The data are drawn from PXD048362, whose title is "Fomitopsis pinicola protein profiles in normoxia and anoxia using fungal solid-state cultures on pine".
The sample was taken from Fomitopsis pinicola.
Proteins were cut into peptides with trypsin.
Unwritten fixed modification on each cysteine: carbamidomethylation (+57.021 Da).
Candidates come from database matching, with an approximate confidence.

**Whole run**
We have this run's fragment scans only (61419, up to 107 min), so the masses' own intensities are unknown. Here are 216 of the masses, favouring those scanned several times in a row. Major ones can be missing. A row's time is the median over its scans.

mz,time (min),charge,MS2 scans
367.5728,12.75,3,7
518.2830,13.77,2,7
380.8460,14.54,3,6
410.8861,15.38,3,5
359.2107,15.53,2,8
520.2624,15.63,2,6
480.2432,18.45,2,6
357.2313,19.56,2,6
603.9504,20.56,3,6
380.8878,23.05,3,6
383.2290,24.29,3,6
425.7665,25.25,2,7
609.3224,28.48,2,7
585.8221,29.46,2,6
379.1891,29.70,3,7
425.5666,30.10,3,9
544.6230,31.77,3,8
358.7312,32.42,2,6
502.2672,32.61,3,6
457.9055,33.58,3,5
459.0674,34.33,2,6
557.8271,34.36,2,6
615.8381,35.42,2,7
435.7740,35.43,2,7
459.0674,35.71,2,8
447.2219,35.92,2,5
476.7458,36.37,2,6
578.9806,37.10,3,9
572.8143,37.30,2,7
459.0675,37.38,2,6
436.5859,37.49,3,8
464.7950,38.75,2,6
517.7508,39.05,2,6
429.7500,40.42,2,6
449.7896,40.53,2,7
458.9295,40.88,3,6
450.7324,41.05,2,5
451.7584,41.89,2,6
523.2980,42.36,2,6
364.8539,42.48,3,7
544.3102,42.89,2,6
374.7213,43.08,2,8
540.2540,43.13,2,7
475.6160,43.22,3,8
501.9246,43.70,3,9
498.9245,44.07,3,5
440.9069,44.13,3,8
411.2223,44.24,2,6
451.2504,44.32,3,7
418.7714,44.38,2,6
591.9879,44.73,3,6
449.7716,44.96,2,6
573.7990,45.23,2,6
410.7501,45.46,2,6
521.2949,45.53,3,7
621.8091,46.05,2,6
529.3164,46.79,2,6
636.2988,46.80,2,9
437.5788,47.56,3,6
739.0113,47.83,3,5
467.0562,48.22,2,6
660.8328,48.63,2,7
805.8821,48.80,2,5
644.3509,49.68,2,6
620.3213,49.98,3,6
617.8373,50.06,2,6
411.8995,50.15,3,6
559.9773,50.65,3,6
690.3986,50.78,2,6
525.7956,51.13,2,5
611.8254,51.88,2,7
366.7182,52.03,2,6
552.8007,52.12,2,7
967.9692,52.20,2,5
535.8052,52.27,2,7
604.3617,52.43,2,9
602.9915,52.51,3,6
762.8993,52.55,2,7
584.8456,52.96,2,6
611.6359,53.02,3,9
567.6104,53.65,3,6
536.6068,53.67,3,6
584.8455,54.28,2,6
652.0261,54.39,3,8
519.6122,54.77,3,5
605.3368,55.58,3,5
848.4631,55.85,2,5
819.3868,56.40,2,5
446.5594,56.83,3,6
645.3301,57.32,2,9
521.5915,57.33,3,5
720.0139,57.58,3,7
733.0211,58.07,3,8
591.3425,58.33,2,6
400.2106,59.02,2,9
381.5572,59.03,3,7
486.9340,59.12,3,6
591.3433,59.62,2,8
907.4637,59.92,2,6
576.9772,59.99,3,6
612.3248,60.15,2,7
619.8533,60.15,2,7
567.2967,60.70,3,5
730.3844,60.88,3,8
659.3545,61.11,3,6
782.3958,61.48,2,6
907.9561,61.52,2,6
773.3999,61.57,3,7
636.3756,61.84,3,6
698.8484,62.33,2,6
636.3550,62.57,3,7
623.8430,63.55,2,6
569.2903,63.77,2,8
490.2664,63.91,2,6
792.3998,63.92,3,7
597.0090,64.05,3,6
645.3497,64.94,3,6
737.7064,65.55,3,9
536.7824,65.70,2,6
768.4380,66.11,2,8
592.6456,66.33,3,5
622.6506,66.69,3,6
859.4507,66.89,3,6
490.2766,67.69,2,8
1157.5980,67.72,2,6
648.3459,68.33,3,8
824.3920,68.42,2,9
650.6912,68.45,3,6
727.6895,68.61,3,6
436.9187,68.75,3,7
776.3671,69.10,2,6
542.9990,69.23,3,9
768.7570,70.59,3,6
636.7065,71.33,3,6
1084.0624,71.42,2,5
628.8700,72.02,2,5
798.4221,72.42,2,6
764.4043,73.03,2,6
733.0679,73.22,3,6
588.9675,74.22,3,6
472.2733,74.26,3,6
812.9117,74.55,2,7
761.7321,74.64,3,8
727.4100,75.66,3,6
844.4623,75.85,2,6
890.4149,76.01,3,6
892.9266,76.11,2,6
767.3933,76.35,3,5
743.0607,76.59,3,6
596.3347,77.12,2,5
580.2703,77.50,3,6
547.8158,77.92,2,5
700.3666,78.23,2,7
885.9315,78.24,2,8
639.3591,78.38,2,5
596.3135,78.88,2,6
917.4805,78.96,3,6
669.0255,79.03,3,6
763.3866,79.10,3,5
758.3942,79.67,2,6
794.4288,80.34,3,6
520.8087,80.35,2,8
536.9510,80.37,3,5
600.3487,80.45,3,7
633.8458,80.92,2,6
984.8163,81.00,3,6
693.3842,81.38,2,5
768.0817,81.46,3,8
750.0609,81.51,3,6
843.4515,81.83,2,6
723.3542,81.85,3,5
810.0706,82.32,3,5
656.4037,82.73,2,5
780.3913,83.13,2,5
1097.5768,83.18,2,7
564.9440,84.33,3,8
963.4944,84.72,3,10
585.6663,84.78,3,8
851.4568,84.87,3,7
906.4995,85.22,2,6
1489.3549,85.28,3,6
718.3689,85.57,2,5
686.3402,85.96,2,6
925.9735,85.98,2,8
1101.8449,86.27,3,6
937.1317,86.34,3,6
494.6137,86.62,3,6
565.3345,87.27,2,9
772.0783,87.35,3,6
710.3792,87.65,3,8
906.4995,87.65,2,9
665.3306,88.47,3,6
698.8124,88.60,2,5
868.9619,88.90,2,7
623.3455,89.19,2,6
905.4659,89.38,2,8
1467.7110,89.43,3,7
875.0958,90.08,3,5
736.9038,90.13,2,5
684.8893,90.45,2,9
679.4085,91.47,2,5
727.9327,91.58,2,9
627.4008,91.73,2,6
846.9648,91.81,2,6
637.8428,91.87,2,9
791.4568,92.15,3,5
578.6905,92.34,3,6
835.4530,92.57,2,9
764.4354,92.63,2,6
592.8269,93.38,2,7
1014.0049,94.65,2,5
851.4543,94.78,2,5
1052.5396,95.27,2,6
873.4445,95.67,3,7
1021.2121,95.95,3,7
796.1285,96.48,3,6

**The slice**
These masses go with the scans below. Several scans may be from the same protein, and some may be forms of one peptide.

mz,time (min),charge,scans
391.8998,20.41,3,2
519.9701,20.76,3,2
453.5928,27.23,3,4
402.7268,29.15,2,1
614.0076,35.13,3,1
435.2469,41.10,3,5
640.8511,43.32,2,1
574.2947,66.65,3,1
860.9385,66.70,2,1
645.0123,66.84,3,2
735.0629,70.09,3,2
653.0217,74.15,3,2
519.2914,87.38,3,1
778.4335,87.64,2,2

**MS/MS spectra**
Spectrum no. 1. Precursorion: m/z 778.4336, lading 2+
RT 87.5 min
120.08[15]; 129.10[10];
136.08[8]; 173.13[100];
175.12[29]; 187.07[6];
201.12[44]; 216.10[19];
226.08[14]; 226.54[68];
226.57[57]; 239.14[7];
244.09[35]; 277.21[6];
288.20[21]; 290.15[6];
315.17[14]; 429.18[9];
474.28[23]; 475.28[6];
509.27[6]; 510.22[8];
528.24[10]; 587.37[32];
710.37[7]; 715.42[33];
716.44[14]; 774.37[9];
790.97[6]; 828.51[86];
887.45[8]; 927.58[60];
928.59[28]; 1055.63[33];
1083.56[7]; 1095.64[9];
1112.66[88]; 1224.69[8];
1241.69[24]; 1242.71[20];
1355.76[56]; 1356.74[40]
Top candidate: TVNEGQVLQLWLR
Estimated confidence: 0.99
Source protein: NADP-dependent oxidoreductase domain-containing protein (FOMPIDRAFT_1024563, S8DZX5, Fomitopsis schrenkii)
Fragment ions: 173.13 a2; 175.12 y1; 187.07 internal EG; 201.12 b2; 216.10 internal NE-CO; 226.08 internal NE-H2O; 244.09 internal NE; 288.20 y2; 315.17 b3; 474.28 y3; 587.37 y4; 715.42 y5; 828.51 y6; 927.58 y7; 1055.63 y8; 1095.64 y9-NH3; 1112.66 y9; 1224.69 y10-NH3; 1241.69 y10; 1355.76 y11

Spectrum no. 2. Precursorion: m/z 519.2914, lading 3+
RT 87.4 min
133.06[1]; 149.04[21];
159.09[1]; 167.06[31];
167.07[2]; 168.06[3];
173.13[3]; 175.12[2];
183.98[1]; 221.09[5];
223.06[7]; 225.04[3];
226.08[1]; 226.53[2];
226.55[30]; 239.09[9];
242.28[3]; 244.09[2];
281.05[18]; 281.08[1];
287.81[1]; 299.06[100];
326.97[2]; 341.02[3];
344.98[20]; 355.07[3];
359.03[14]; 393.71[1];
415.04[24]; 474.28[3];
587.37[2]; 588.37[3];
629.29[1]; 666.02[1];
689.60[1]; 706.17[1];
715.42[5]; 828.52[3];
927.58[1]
Same neutral mass as scan 1, in a different charge state and at about the same time. Shared peaks include scan 1's y1, y3, y4, y5, y6 and y7.
Top candidate: TVNEGQVLQLWLR
Estimated confidence: 0.90
Source protein: NADP-dependent oxidoreductase domain-containing protein (FOMPIDRAFT_1024563, S8DZX5, Fomitopsis schrenkii)
Fragment ions: 159.09 immonium W; 173.13 a2; 175.12 y1; 474.28 y3; 587.37 y4; 629.29 b6; 715.42 y5; 828.52 y6; 927.58 y7

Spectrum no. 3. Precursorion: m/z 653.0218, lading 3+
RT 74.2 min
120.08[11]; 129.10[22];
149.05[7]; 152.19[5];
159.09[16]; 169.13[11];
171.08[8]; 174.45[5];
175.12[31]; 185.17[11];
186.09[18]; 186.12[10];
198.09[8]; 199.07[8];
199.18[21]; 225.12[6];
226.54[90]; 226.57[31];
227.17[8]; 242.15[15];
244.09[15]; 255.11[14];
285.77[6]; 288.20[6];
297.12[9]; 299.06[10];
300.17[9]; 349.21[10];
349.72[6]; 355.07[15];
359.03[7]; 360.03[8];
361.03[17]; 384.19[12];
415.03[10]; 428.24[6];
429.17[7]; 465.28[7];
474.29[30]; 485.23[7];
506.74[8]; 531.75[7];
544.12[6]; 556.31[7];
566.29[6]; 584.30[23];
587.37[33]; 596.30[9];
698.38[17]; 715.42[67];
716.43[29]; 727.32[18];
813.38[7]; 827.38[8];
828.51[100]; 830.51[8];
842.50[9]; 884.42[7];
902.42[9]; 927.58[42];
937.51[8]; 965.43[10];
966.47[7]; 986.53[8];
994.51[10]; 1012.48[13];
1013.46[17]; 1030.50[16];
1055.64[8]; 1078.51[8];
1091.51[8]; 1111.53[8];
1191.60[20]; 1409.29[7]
Against scan 1, the neutral mass is about 401.19 Da heavier. Recurring here: scan 1's y1, y2, y3, y4, y5, y6, y7 and y8.
Top candidate: ESGKTVNEGQVLQLWLR
Estimated confidence: 0.99
Source protein: NADP-dependent oxidoreductase domain-containing protein (FOMPIDRAFT_1024563, S8DZX5, Fomitopsis schrenkii)
Fragment ions: 159.09 immonium W; 175.12 y1; 186.09 internal GQ; 186.12 internal GK; 199.07 b2-H2O; 242.15 internal LQ; 244.09 internal NE; 288.20 y2; 300.17 internal LW; 384.19 b4-H2O; 429.17 internal NEGQ; 474.29 y3; 485.23 b5-H2O; 506.74 b10-H2O²⁺; 584.30 b6-H2O; 587.37 y4; 715.42 y5; 827.38 b8-H2O; 828.51 y6; 884.42 b9-H2O; 902.42 b9; 927.58 y7; 1012.48 b10-H2O; 1013.46 b10-NH3; 1030.50 b10; 1055.64 y8; 1111.53 b11-H2O

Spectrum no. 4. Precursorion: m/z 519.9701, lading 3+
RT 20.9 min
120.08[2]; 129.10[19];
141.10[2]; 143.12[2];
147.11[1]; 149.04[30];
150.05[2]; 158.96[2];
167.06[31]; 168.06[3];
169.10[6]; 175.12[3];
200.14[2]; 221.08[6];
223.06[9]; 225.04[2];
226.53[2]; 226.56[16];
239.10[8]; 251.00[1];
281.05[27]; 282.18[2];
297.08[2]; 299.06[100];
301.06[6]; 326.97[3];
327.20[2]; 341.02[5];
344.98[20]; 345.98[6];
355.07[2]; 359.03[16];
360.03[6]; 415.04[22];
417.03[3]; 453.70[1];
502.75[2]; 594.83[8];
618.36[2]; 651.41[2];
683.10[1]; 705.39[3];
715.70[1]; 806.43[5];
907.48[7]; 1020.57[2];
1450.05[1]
Top candidate: AKGIPAITTSSKVER
Estimated confidence: 0.90
Source protein: NADP-dependent oxidoreductase domain-containing protein (FOMPIDRAFT_1024563, S8DZX5, Fomitopsis schrenkii)
Fragment ions: 120.08 b3-H2O²⁺; 175.12 y1; 200.14 b2; 594.83 y11²⁺; 618.36 y5; 651.41 b7; 705.39 y6; 806.43 y7; 907.48 y8; 1020.57 y9

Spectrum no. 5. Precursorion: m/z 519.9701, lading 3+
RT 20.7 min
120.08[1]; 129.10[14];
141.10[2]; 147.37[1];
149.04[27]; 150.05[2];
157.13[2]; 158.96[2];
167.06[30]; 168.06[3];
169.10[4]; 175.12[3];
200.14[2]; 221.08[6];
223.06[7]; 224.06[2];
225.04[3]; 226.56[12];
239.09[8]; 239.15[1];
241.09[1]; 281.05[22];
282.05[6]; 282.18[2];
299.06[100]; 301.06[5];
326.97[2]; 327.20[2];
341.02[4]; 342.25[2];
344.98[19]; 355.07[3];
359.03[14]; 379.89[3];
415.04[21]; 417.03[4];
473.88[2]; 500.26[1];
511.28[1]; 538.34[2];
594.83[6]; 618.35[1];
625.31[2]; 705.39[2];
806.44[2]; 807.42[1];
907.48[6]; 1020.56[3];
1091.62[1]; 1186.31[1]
The same precursor as scan 4 and at about the same time. The peaks in common include that scan's b2, y1, y5, y6, y7, y8, y9 and y11²⁺.
Top candidate: AKGIPAITTSSKVER
Estimated confidence: 0.90
Source protein: NADP-dependent oxidoreductase domain-containing protein (FOMPIDRAFT_1024563, S8DZX5, Fomitopsis schrenkii)
Fragment ions: 120.08 b3-H2O²⁺; 175.12 y1; 200.14 b2; 239.15 b3-H2O; 538.34 b6; 594.83 y11²⁺; 618.35 y5; 705.39 y6; 806.44 y7; 907.48 y8; 1020.56 y9; 1091.62 y10

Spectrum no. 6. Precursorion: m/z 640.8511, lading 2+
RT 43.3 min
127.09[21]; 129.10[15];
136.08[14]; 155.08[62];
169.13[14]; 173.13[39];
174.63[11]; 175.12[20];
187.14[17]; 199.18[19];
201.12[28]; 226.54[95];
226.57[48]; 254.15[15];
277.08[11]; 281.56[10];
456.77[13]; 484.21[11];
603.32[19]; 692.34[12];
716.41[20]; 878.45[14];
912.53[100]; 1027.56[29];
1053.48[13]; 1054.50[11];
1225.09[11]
Top candidate: GPVDPVLQSAAAR
Estimated confidence: 0.99
Source protein: NADP-dependent oxidoreductase domain-containing protein (FOMPIDRAFT_1024563, S8DZX5, Fomitopsis schrenkii)
Fragment ions: 127.09 a2; 155.08 b2; 175.12 y1; 254.15 b3; 456.77 y9²⁺; 603.32 y6; 716.41 y7; 912.53 y9; 1027.56 y10

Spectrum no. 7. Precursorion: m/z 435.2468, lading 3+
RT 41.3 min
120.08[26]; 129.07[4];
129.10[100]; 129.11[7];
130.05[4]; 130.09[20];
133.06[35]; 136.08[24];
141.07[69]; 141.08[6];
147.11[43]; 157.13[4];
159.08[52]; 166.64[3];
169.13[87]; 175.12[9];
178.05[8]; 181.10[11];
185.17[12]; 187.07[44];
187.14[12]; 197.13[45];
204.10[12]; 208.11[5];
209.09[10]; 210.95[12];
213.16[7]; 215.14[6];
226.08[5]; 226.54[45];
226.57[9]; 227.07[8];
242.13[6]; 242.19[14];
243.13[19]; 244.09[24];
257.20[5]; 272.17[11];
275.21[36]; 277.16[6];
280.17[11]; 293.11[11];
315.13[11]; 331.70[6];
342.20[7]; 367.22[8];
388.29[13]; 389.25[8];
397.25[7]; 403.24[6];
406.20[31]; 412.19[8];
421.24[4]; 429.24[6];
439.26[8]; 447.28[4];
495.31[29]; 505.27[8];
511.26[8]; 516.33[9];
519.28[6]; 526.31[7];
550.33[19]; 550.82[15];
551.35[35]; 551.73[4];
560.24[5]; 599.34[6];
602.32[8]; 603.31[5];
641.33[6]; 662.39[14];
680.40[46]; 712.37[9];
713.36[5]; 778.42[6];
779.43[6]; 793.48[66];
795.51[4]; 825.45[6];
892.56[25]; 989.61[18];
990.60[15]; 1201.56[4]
Top candidate: ADQPVIEYLKK
Estimated confidence: 0.99
Source protein: NADP-dependent oxidoreductase domain-containing protein (FOMPIDRAFT_1024563, S8DZX5, Fomitopsis schrenkii)
Fragment ions: 129.10 y1-H2O; 130.09 y1-NH3; 136.08 immonium Y; 147.11 y1; 159.08 a2; 187.07 b2; 257.20 y2-H2O; 275.21 y2; 315.13 b3; 331.70 y5-H2O²⁺; 342.20 internal VIE; 388.29 y3; 397.25 y6²⁺; 406.20 internal IEY; 412.19 b4; 429.24 p-H2O³⁺; 439.26 internal PVIE; 495.31 y8²⁺; 505.27 internal VIEY; 511.26 b5; 550.33 y9-H2O²⁺; 550.82 y9-NH3²⁺; 551.35 y4; 602.32 internal PVIEY; 662.39 y5-H2O; 680.40 y5; 793.48 y6; 892.56 y7; 989.61 y8

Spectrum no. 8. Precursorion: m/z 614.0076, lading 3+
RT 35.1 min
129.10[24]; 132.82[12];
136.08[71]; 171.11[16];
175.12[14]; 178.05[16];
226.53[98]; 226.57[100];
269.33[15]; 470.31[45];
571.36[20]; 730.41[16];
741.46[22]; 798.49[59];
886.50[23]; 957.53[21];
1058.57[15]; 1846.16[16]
Top candidate: KHNITPTSYGGLTPVVR
Estimated confidence: 0.90
Source protein: NADP-dependent oxidoreductase domain-containing protein (FOMPIDRAFT_1024563, S8DZX5, Fomitopsis schrenkii)
Fragment ions: 136.08 immonium Y; 175.12 y1; 470.31 y4; 571.36 y5; 741.46 y7; 798.49 y8

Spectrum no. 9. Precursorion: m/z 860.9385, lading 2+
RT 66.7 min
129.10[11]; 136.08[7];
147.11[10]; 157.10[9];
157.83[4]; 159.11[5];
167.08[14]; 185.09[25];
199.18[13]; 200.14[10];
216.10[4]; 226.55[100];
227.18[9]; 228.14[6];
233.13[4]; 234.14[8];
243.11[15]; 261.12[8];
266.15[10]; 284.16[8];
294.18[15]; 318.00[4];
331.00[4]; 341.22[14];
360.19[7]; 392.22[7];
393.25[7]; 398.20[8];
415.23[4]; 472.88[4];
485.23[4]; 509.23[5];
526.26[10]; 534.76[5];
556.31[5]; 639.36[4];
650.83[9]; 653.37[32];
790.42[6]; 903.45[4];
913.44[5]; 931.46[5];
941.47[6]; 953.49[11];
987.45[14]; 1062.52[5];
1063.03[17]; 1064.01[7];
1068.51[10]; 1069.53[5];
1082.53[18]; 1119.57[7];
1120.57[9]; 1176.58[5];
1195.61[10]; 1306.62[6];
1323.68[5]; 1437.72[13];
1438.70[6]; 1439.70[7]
Top candidate: PSVNQIEYHPYVFK
Estimated confidence: 0.99
Source protein: NADP-dependent oxidoreductase domain-containing protein (FOMPIDRAFT_1024563, S8DZX5, Fomitopsis schrenkii)
Fragment ions: 129.10 y1-H2O; 136.08 immonium Y; 147.11 y1; 157.10 a2; 167.08 b2-H2O; 185.09 b2; 233.13 internal PY-CO; 243.11 internal NQ; 261.12 internal PY; 266.15 b3-H2O; 284.16 b3; 294.18 y2; 360.19 internal PYV; 393.25 y3; 398.20 b4; 485.23 internal NQIE; 509.23 b5-NH3; 526.26 b5; 534.76 b9²⁺; 556.31 y4; 639.36 b6; 653.37 y5; 790.42 y6; 903.45 a8; 913.44 b8-H2O; 931.46 b8; 953.49 y7; 1068.51 b9; 1082.53 y8; 1195.61 y9; 1323.68 y10; 1437.72 y11

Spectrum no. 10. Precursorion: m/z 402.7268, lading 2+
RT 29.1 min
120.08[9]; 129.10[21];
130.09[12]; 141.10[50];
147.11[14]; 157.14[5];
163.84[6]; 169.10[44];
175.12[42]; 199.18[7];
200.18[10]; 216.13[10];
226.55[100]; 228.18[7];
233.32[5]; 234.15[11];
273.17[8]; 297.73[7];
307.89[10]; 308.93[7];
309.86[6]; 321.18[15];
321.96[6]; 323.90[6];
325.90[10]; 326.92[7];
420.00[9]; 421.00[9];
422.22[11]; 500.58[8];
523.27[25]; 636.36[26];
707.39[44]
Top candidate: PAITTSSK
Estimated confidence: 0.99
Source protein: NADP-dependent oxidoreductase domain-containing protein (FOMPIDRAFT_1024563, S8DZX5, Fomitopsis schrenkii)
Fragment ions: 129.10 y1-H2O; 130.09 y1-NH3; 141.10 a2; 147.11 y1; 169.10 b2; 216.13 y2-H2O; 234.15 y2; 321.18 y3; 422.22 y4; 523.27 y5; 636.36 y6; 707.39 y7

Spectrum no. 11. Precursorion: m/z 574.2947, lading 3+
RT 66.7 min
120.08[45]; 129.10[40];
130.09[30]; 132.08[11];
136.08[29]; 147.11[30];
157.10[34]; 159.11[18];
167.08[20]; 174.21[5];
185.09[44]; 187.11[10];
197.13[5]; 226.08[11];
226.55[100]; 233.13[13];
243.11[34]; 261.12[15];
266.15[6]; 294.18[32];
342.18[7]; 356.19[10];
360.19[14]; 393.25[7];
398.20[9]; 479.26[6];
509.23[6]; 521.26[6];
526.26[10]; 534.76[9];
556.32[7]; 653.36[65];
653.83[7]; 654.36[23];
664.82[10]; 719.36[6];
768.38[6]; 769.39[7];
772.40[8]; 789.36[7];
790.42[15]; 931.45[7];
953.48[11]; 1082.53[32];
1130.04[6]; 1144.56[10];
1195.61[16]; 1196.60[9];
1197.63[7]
The same neutral mass as scan 9, in a different charge state and at about the same time. Recurring here: scan 9's y2, y3, y4, y5, y6, y7, y8 and y9.
Top candidate: PSVNQIEYHPYVFK
Estimated confidence: 0.99
Source protein: NADP-dependent oxidoreductase domain-containing protein (FOMPIDRAFT_1024563, S8DZX5, Fomitopsis schrenkii)
Fragment ions: 120.08 immonium F; 129.10 y1-H2O; 130.09 y1-NH3; 136.08 immonium Y; 147.11 y1; 157.10 a2; 159.11 internal SV-CO; 167.08 b2-H2O; 185.09 b2; 187.11 internal SV; 197.13 y3²⁺; 233.13 internal PY-CO; 243.11 internal NQ; 261.12 internal PY; 266.15 b3-H2O; 294.18 y2; 342.18 internal VNQ; 356.19 internal NQI; 360.19 internal PYV; 393.25 y3; 398.20 b4; 509.23 b5-NH3; 526.26 b5; 534.76 b9²⁺; 556.32 y4; 653.36 y5; 653.83 y10-NH3²⁺; 664.82 b11²⁺; 719.36 y11²⁺; 768.38 b7; 790.42 y6; 931.45 b8; 953.48 y7; 1082.53 y8; 1195.61 y9

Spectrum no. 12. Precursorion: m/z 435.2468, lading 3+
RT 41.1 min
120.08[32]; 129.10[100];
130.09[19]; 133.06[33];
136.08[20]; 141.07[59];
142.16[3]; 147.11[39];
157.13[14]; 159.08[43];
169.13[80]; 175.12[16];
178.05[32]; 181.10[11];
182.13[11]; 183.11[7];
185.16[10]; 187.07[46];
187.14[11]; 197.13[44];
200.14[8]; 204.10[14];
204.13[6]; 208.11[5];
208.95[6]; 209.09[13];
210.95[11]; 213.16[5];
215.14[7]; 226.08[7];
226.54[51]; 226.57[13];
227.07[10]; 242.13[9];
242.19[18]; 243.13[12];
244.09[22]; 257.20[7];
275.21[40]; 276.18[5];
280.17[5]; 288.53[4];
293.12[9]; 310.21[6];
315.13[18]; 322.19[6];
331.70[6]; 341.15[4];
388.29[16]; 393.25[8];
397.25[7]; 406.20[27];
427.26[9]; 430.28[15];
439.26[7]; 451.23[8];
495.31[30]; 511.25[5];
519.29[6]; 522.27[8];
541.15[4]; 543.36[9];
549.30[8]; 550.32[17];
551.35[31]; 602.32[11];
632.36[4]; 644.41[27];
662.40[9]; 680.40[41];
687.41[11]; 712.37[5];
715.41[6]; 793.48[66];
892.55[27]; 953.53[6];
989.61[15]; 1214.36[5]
The same precursor as scan 7 and at about the same time. Recurring here: that scan's y3, y4, y5, y6, y6²⁺, y7, y8 and y8²⁺.
Top candidate: ADQPVIEYLKK
Estimated confidence: 0.99
Source protein: NADP-dependent oxidoreductase domain-containing protein (FOMPIDRAFT_1024563, S8DZX5, Fomitopsis schrenkii)
Fragment ions: 129.10 y1-H2O; 130.09 y1-NH3; 136.08 immonium Y; 147.11 y1; 159.08 a2; 187.07 b2; 257.20 y2-H2O; 275.21 y2; 276.18 y4²⁺; 310.21 internal PVI; 315.13 b3; 331.70 y5-H2O²⁺; 388.29 y3; 397.25 y6²⁺; 406.20 internal IEY; 439.26 internal PVIE; 495.31 y8²⁺; 511.25 b5; 550.32 y9-H2O²⁺; 551.35 y4; 602.32 internal PVIEY; 662.40 y5-H2O; 680.40 y5; 715.41 internal PVIEYL; 793.48 y6; 892.55 y7; 989.61 y8

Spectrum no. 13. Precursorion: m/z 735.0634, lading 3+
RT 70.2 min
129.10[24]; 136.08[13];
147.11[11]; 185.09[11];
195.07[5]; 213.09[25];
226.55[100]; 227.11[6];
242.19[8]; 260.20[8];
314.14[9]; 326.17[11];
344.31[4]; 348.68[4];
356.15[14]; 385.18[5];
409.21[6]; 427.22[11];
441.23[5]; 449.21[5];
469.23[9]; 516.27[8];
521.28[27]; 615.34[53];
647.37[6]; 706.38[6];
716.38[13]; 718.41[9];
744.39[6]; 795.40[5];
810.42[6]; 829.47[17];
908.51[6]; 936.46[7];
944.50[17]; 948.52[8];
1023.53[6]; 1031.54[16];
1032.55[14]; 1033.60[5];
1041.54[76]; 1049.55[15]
Top candidate: IKEYIATETLPDLTPEEIK
Estimated confidence: 0.99
Source protein: NADP-dependent oxidoreductase domain-containing protein (FOMPIDRAFT_1024563, S8DZX5, Fomitopsis schrenkii)
Fragment ions: 129.10 y1-H2O; 136.08 immonium Y; 147.11 y1; 185.09 internal PD-CO; 213.09 internal PD; 242.19 b2; 260.20 y2; 326.17 internal LPD; 356.15 internal PEE; 427.22 internal TLPD; 441.23 internal ETLP; 516.27 b9-H2O²⁺; 521.28 y9²⁺; 615.34 y5; 647.37 b5; 716.38 y6; 718.41 b6; 744.39 b13²⁺; 829.47 y7; 944.50 y8; 948.52 b8; 1023.53 y9-H2O; 1031.54 b9-H2O; 1041.54 y9; 1049.55 b9

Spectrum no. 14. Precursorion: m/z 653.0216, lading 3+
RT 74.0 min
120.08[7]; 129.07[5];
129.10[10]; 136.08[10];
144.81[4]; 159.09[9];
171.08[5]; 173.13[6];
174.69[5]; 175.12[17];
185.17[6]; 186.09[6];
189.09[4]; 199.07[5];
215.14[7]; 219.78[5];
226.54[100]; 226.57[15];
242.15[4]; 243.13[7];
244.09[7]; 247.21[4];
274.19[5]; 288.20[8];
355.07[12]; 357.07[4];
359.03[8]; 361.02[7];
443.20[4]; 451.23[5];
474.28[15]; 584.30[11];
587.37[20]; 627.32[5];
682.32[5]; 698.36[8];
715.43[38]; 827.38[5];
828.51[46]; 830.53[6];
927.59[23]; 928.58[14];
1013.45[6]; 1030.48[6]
The same precursor as scan 3 and at about the same time. The peaks in common include scan 3's b10, y1, y2, y3, y4, y5, y6 and y7.
Top candidate: ESGKTVNEGQVLQLWLR
Estimated confidence: 0.90
Source protein: NADP-dependent oxidoreductase domain-containing protein (FOMPIDRAFT_1024563, S8DZX5, Fomitopsis schrenkii)
Fragment ions: 159.09 immonium W; 175.12 y1; 186.09 internal GQ; 189.09 a2; 199.07 b2-H2O; 242.15 internal LQ; 244.09 internal NE; 288.20 y2; 443.20 b9-NH3²⁺; 474.28 y3; 584.30 b6-H2O; 587.37 y4; 715.43 y5; 827.38 b8-H2O; 828.51 y6; 927.59 y7; 1013.45 b10-NH3; 1030.48 b10

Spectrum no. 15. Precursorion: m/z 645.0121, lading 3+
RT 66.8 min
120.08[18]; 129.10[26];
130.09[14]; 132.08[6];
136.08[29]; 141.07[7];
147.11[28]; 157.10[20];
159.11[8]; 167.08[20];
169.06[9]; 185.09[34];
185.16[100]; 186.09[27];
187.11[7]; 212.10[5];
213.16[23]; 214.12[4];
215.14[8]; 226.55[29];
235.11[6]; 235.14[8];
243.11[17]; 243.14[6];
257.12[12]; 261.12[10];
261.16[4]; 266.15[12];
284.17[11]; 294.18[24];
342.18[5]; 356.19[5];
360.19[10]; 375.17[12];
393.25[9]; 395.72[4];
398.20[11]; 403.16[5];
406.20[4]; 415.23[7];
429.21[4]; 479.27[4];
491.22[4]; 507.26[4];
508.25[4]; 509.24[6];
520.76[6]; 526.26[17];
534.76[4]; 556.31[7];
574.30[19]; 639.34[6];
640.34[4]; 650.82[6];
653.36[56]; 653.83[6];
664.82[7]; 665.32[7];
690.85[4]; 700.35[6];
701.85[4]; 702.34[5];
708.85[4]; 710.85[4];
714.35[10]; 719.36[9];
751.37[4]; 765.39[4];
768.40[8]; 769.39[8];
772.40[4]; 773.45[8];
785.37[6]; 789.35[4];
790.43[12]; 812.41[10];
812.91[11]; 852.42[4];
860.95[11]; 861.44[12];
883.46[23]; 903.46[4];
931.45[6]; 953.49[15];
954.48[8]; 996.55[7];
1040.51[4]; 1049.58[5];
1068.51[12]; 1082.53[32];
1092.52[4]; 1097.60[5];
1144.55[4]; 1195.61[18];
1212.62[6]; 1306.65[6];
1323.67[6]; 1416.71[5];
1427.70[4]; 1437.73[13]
Compared with scan 9, this peptide measures about 212.15 Da heavier. Shared peaks include scan 9's y4, y5, y6, y7, y8, y9, y10 and y11.
Top candidate: VIPSVNQIEYHPYVFK
Estimated confidence: 0.99
Source protein: NADP-dependent oxidoreductase domain-containing protein (FOMPIDRAFT_1024563, S8DZX5, Fomitopsis schrenkii)
Fragment ions: 120.08 immonium F; 129.10 y1-H2O; 130.09 y1-NH3; 136.08 immonium Y; 147.11 y1; 157.10 internal PS-CO; 159.11 internal SV-CO; 167.08 internal PS-H2O; 185.09 internal PS; 185.16 a2; 187.11 internal SV; 213.16 b2; 214.12 internal VN; 215.14 internal IE-CO; 243.11 internal NQ; 243.14 internal IE; 261.12 internal PY; 294.18 y2; 342.18 internal VNQ; 356.19 internal NQI; 360.19 internal PYV; 393.25 y3; 395.72 y6²⁺; 398.20 internal PSVN; 406.20 internal IEY; 429.21 internal SVNQ; 507.26 internal PYVF; 526.26 internal PSVNQ; 556.31 y4; 574.30 y14³⁺; 639.34 p-NH3³⁺; 653.36 y5; 653.83 y10-NH3²⁺; 710.85 y11-NH3²⁺; 719.36 y11²⁺; 790.43 y6; 812.41 y13²⁺; 812.91 y13²⁺ iso1; 852.42 y14-NH3²⁺; 860.95 y14²⁺; 861.44 y14²⁺ iso1; 953.49 y7; 1082.53 y8; 1195.61 y9; 1306.65 y10-NH3; 1323.67 y10; 1437.73 y11
Further peaks fit a co-eluting peptide: ANAYVGFDTITQQIEHK, 3+, precursor 645.66. Ions: 186.09 b2; 257.12 b3; 883.46 y7; 996.55 y8; 1097.60 y9; 1212.62 y10; 1416.71 y12

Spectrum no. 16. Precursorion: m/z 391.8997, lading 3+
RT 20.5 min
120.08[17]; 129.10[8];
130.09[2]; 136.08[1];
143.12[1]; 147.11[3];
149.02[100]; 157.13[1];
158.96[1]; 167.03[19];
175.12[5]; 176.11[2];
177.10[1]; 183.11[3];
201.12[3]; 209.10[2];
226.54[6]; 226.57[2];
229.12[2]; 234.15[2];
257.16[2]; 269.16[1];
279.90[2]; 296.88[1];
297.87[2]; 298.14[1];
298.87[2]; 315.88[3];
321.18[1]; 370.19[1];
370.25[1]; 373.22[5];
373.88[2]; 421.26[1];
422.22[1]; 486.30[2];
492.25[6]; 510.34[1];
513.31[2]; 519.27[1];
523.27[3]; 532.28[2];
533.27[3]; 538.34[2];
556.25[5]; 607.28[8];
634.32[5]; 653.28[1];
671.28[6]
Against scan 10, the neutral mass is about 369.24 Da heavier. Recurring here: scan 10's y1, y2, y3, y4 and y5. Moved by the same mass: scan 10's b2 to 538.34 (b6 here).
Top candidate: AKGIPAITTSSK
Estimated confidence: 0.90
Source protein: NADP-dependent oxidoreductase domain-containing protein (FOMPIDRAFT_1024563, S8DZX5, Fomitopsis schrenkii)
Fragment ions: 120.08 b3-H2O²⁺; 129.10 y1-H2O; 130.09 y1-NH3; 147.11 y1; 183.11 b2-NH3; 234.15 y2; 257.16 b3; 321.18 y3; 370.25 b4; 422.22 y4; 510.34 a6; 523.27 y5; 538.34 b6

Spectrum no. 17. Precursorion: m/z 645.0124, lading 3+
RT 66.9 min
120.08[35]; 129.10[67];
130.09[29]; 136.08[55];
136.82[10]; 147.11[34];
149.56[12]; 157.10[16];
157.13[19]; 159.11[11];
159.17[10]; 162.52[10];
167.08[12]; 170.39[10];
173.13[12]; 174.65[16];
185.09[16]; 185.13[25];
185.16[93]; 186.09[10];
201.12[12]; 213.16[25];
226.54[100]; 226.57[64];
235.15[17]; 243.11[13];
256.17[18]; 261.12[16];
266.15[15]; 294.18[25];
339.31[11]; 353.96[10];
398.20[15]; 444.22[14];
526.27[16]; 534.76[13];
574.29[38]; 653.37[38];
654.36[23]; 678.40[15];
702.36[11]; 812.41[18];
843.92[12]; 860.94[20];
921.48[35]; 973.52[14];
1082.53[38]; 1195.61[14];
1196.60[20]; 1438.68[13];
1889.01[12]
Same precursor as scan 15 and at about the same time. Shared peaks include scan 15's y1, y2, y5, y8, y9, y13²⁺, y14²⁺ and y14³⁺.
Top candidate: VIPSVNQIEYHPYVFK
Estimated confidence: 0.90
Source protein: NADP-dependent oxidoreductase domain-containing protein (FOMPIDRAFT_1024563, S8DZX5, Fomitopsis schrenkii)
Fragment ions: 120.08 immonium F; 129.10 y1-H2O; 130.09 y1-NH3; 136.08 immonium Y; 147.11 y1; 185.16 a2; 213.16 b2; 294.18 y2; 398.20 internal PSVN; 526.27 internal PSVNQ; 574.29 y14³⁺; 653.37 y5; 812.41 y13²⁺; 860.94 y14²⁺; 1082.53 y8; 1195.61 y9; 1196.60 y9 iso1

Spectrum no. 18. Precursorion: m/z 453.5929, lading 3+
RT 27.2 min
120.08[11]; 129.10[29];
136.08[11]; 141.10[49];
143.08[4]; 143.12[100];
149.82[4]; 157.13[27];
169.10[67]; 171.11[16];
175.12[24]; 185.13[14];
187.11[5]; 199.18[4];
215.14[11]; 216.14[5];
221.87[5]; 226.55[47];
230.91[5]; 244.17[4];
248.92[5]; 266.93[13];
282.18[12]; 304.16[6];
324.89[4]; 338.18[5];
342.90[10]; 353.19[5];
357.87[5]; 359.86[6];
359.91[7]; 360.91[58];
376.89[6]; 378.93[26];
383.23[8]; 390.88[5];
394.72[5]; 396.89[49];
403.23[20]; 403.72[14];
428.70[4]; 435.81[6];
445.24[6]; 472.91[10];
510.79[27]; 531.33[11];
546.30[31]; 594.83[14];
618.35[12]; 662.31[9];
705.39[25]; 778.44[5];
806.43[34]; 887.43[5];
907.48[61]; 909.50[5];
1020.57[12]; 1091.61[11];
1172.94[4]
Compared with scan 4, the neutral mass is about 199.13 Da lighter. Recurring here: scan 4's y1, y5, y6, y7, y8, y9 and y11²⁺.
Top candidate: GIPAITTSSKVER
Estimated confidence: 0.99
Source protein: NADP-dependent oxidoreductase domain-containing protein (FOMPIDRAFT_1024563, S8DZX5, Fomitopsis schrenkii)
Fragment ions: 141.10 internal PA-CO; 143.12 a2; 157.13 internal AI-CO; 169.10 internal PA; 171.11 b2; 175.12 y1; 185.13 internal AI; 215.14 internal IT; 216.14 internal SK; 282.18 internal IPA; 304.16 y2; 353.19 y6²⁺; 394.72 y7-H2O²⁺; 396.89 y11³⁺; 403.23 y3; 403.72 y7²⁺; 445.24 y8-H2O²⁺; 510.79 y9²⁺; 531.33 y4; 546.30 y10²⁺; 594.83 y11²⁺; 618.35 y5; 705.39 y6; 806.43 y7; 907.48 y8; 1020.57 y9; 1091.61 y10

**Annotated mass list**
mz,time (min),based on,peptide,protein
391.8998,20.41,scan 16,AKGIPAITTSSK,NADP-dependent oxidoreductase domain-containing protein (S8DZX5)
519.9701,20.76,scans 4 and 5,AKGIPAITTSSKVER,NADP-dependent oxidoreductase domain-containing protein (S8DZX5)
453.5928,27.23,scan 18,GIPAITTSSKVER,NADP-dependent oxidoreductase domain-containing protein (S8DZX5)
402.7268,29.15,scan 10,PAITTSSK,NADP-dependent oxidoreductase domain-containing protein (S8DZX5)
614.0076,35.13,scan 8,KHNITPTSYGGLTPVVR,NADP-dependent oxidoreductase domain-containing protein (S8DZX5)
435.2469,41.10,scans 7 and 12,ADQPVIEYLKK,NADP-dependent oxidoreductase domain-containing protein (S8DZX5)
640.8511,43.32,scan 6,GPVDPVLQSAAAR,NADP-dependent oxidoreductase domain-containing protein (S8DZX5)
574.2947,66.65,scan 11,PSVNQIEYHPYVFK,NADP-dependent oxidoreductase domain-containing protein (S8DZX5)
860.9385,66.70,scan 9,PSVNQIEYHPYVFK,NADP-dependent oxidoreductase domain-containing protein (S8DZX5)
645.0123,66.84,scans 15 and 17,VIPSVNQIEYHPYVFK,NADP-dependent oxidoreductase domain-containing protein (S8DZX5)
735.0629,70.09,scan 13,IKEYIATETLPDLTPEEIK,NADP-dependent oxidoreductase domain-containing protein (S8DZX5)
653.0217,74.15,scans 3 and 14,ESGKTVNEGQVLQLWLR,NADP-dependent oxidoreductase domain-containing protein (S8DZX5)
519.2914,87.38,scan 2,TVNEGQVLQLWLR,NADP-dependent oxidoreductase domain-containing protein (S8DZX5)
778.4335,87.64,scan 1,TVNEGQVLQLWLR,NADP-dependent oxidoreductase domain-containing protein (S8DZX5)

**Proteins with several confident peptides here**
- Scans 1, 2, 3, 4, 5, 6, 7, 8, 9, 10, 11, 12, 13, 14, 15, 16, 17 and 18: 12 peptides of NADP-dependent oxidoreductase domain-containing protein (FOMPIDRAFT_1024563, S8DZX5, Fomitopsis schrenkii). These scans cover residues 155-197, 201-213 and 217-267 of its 287 residues.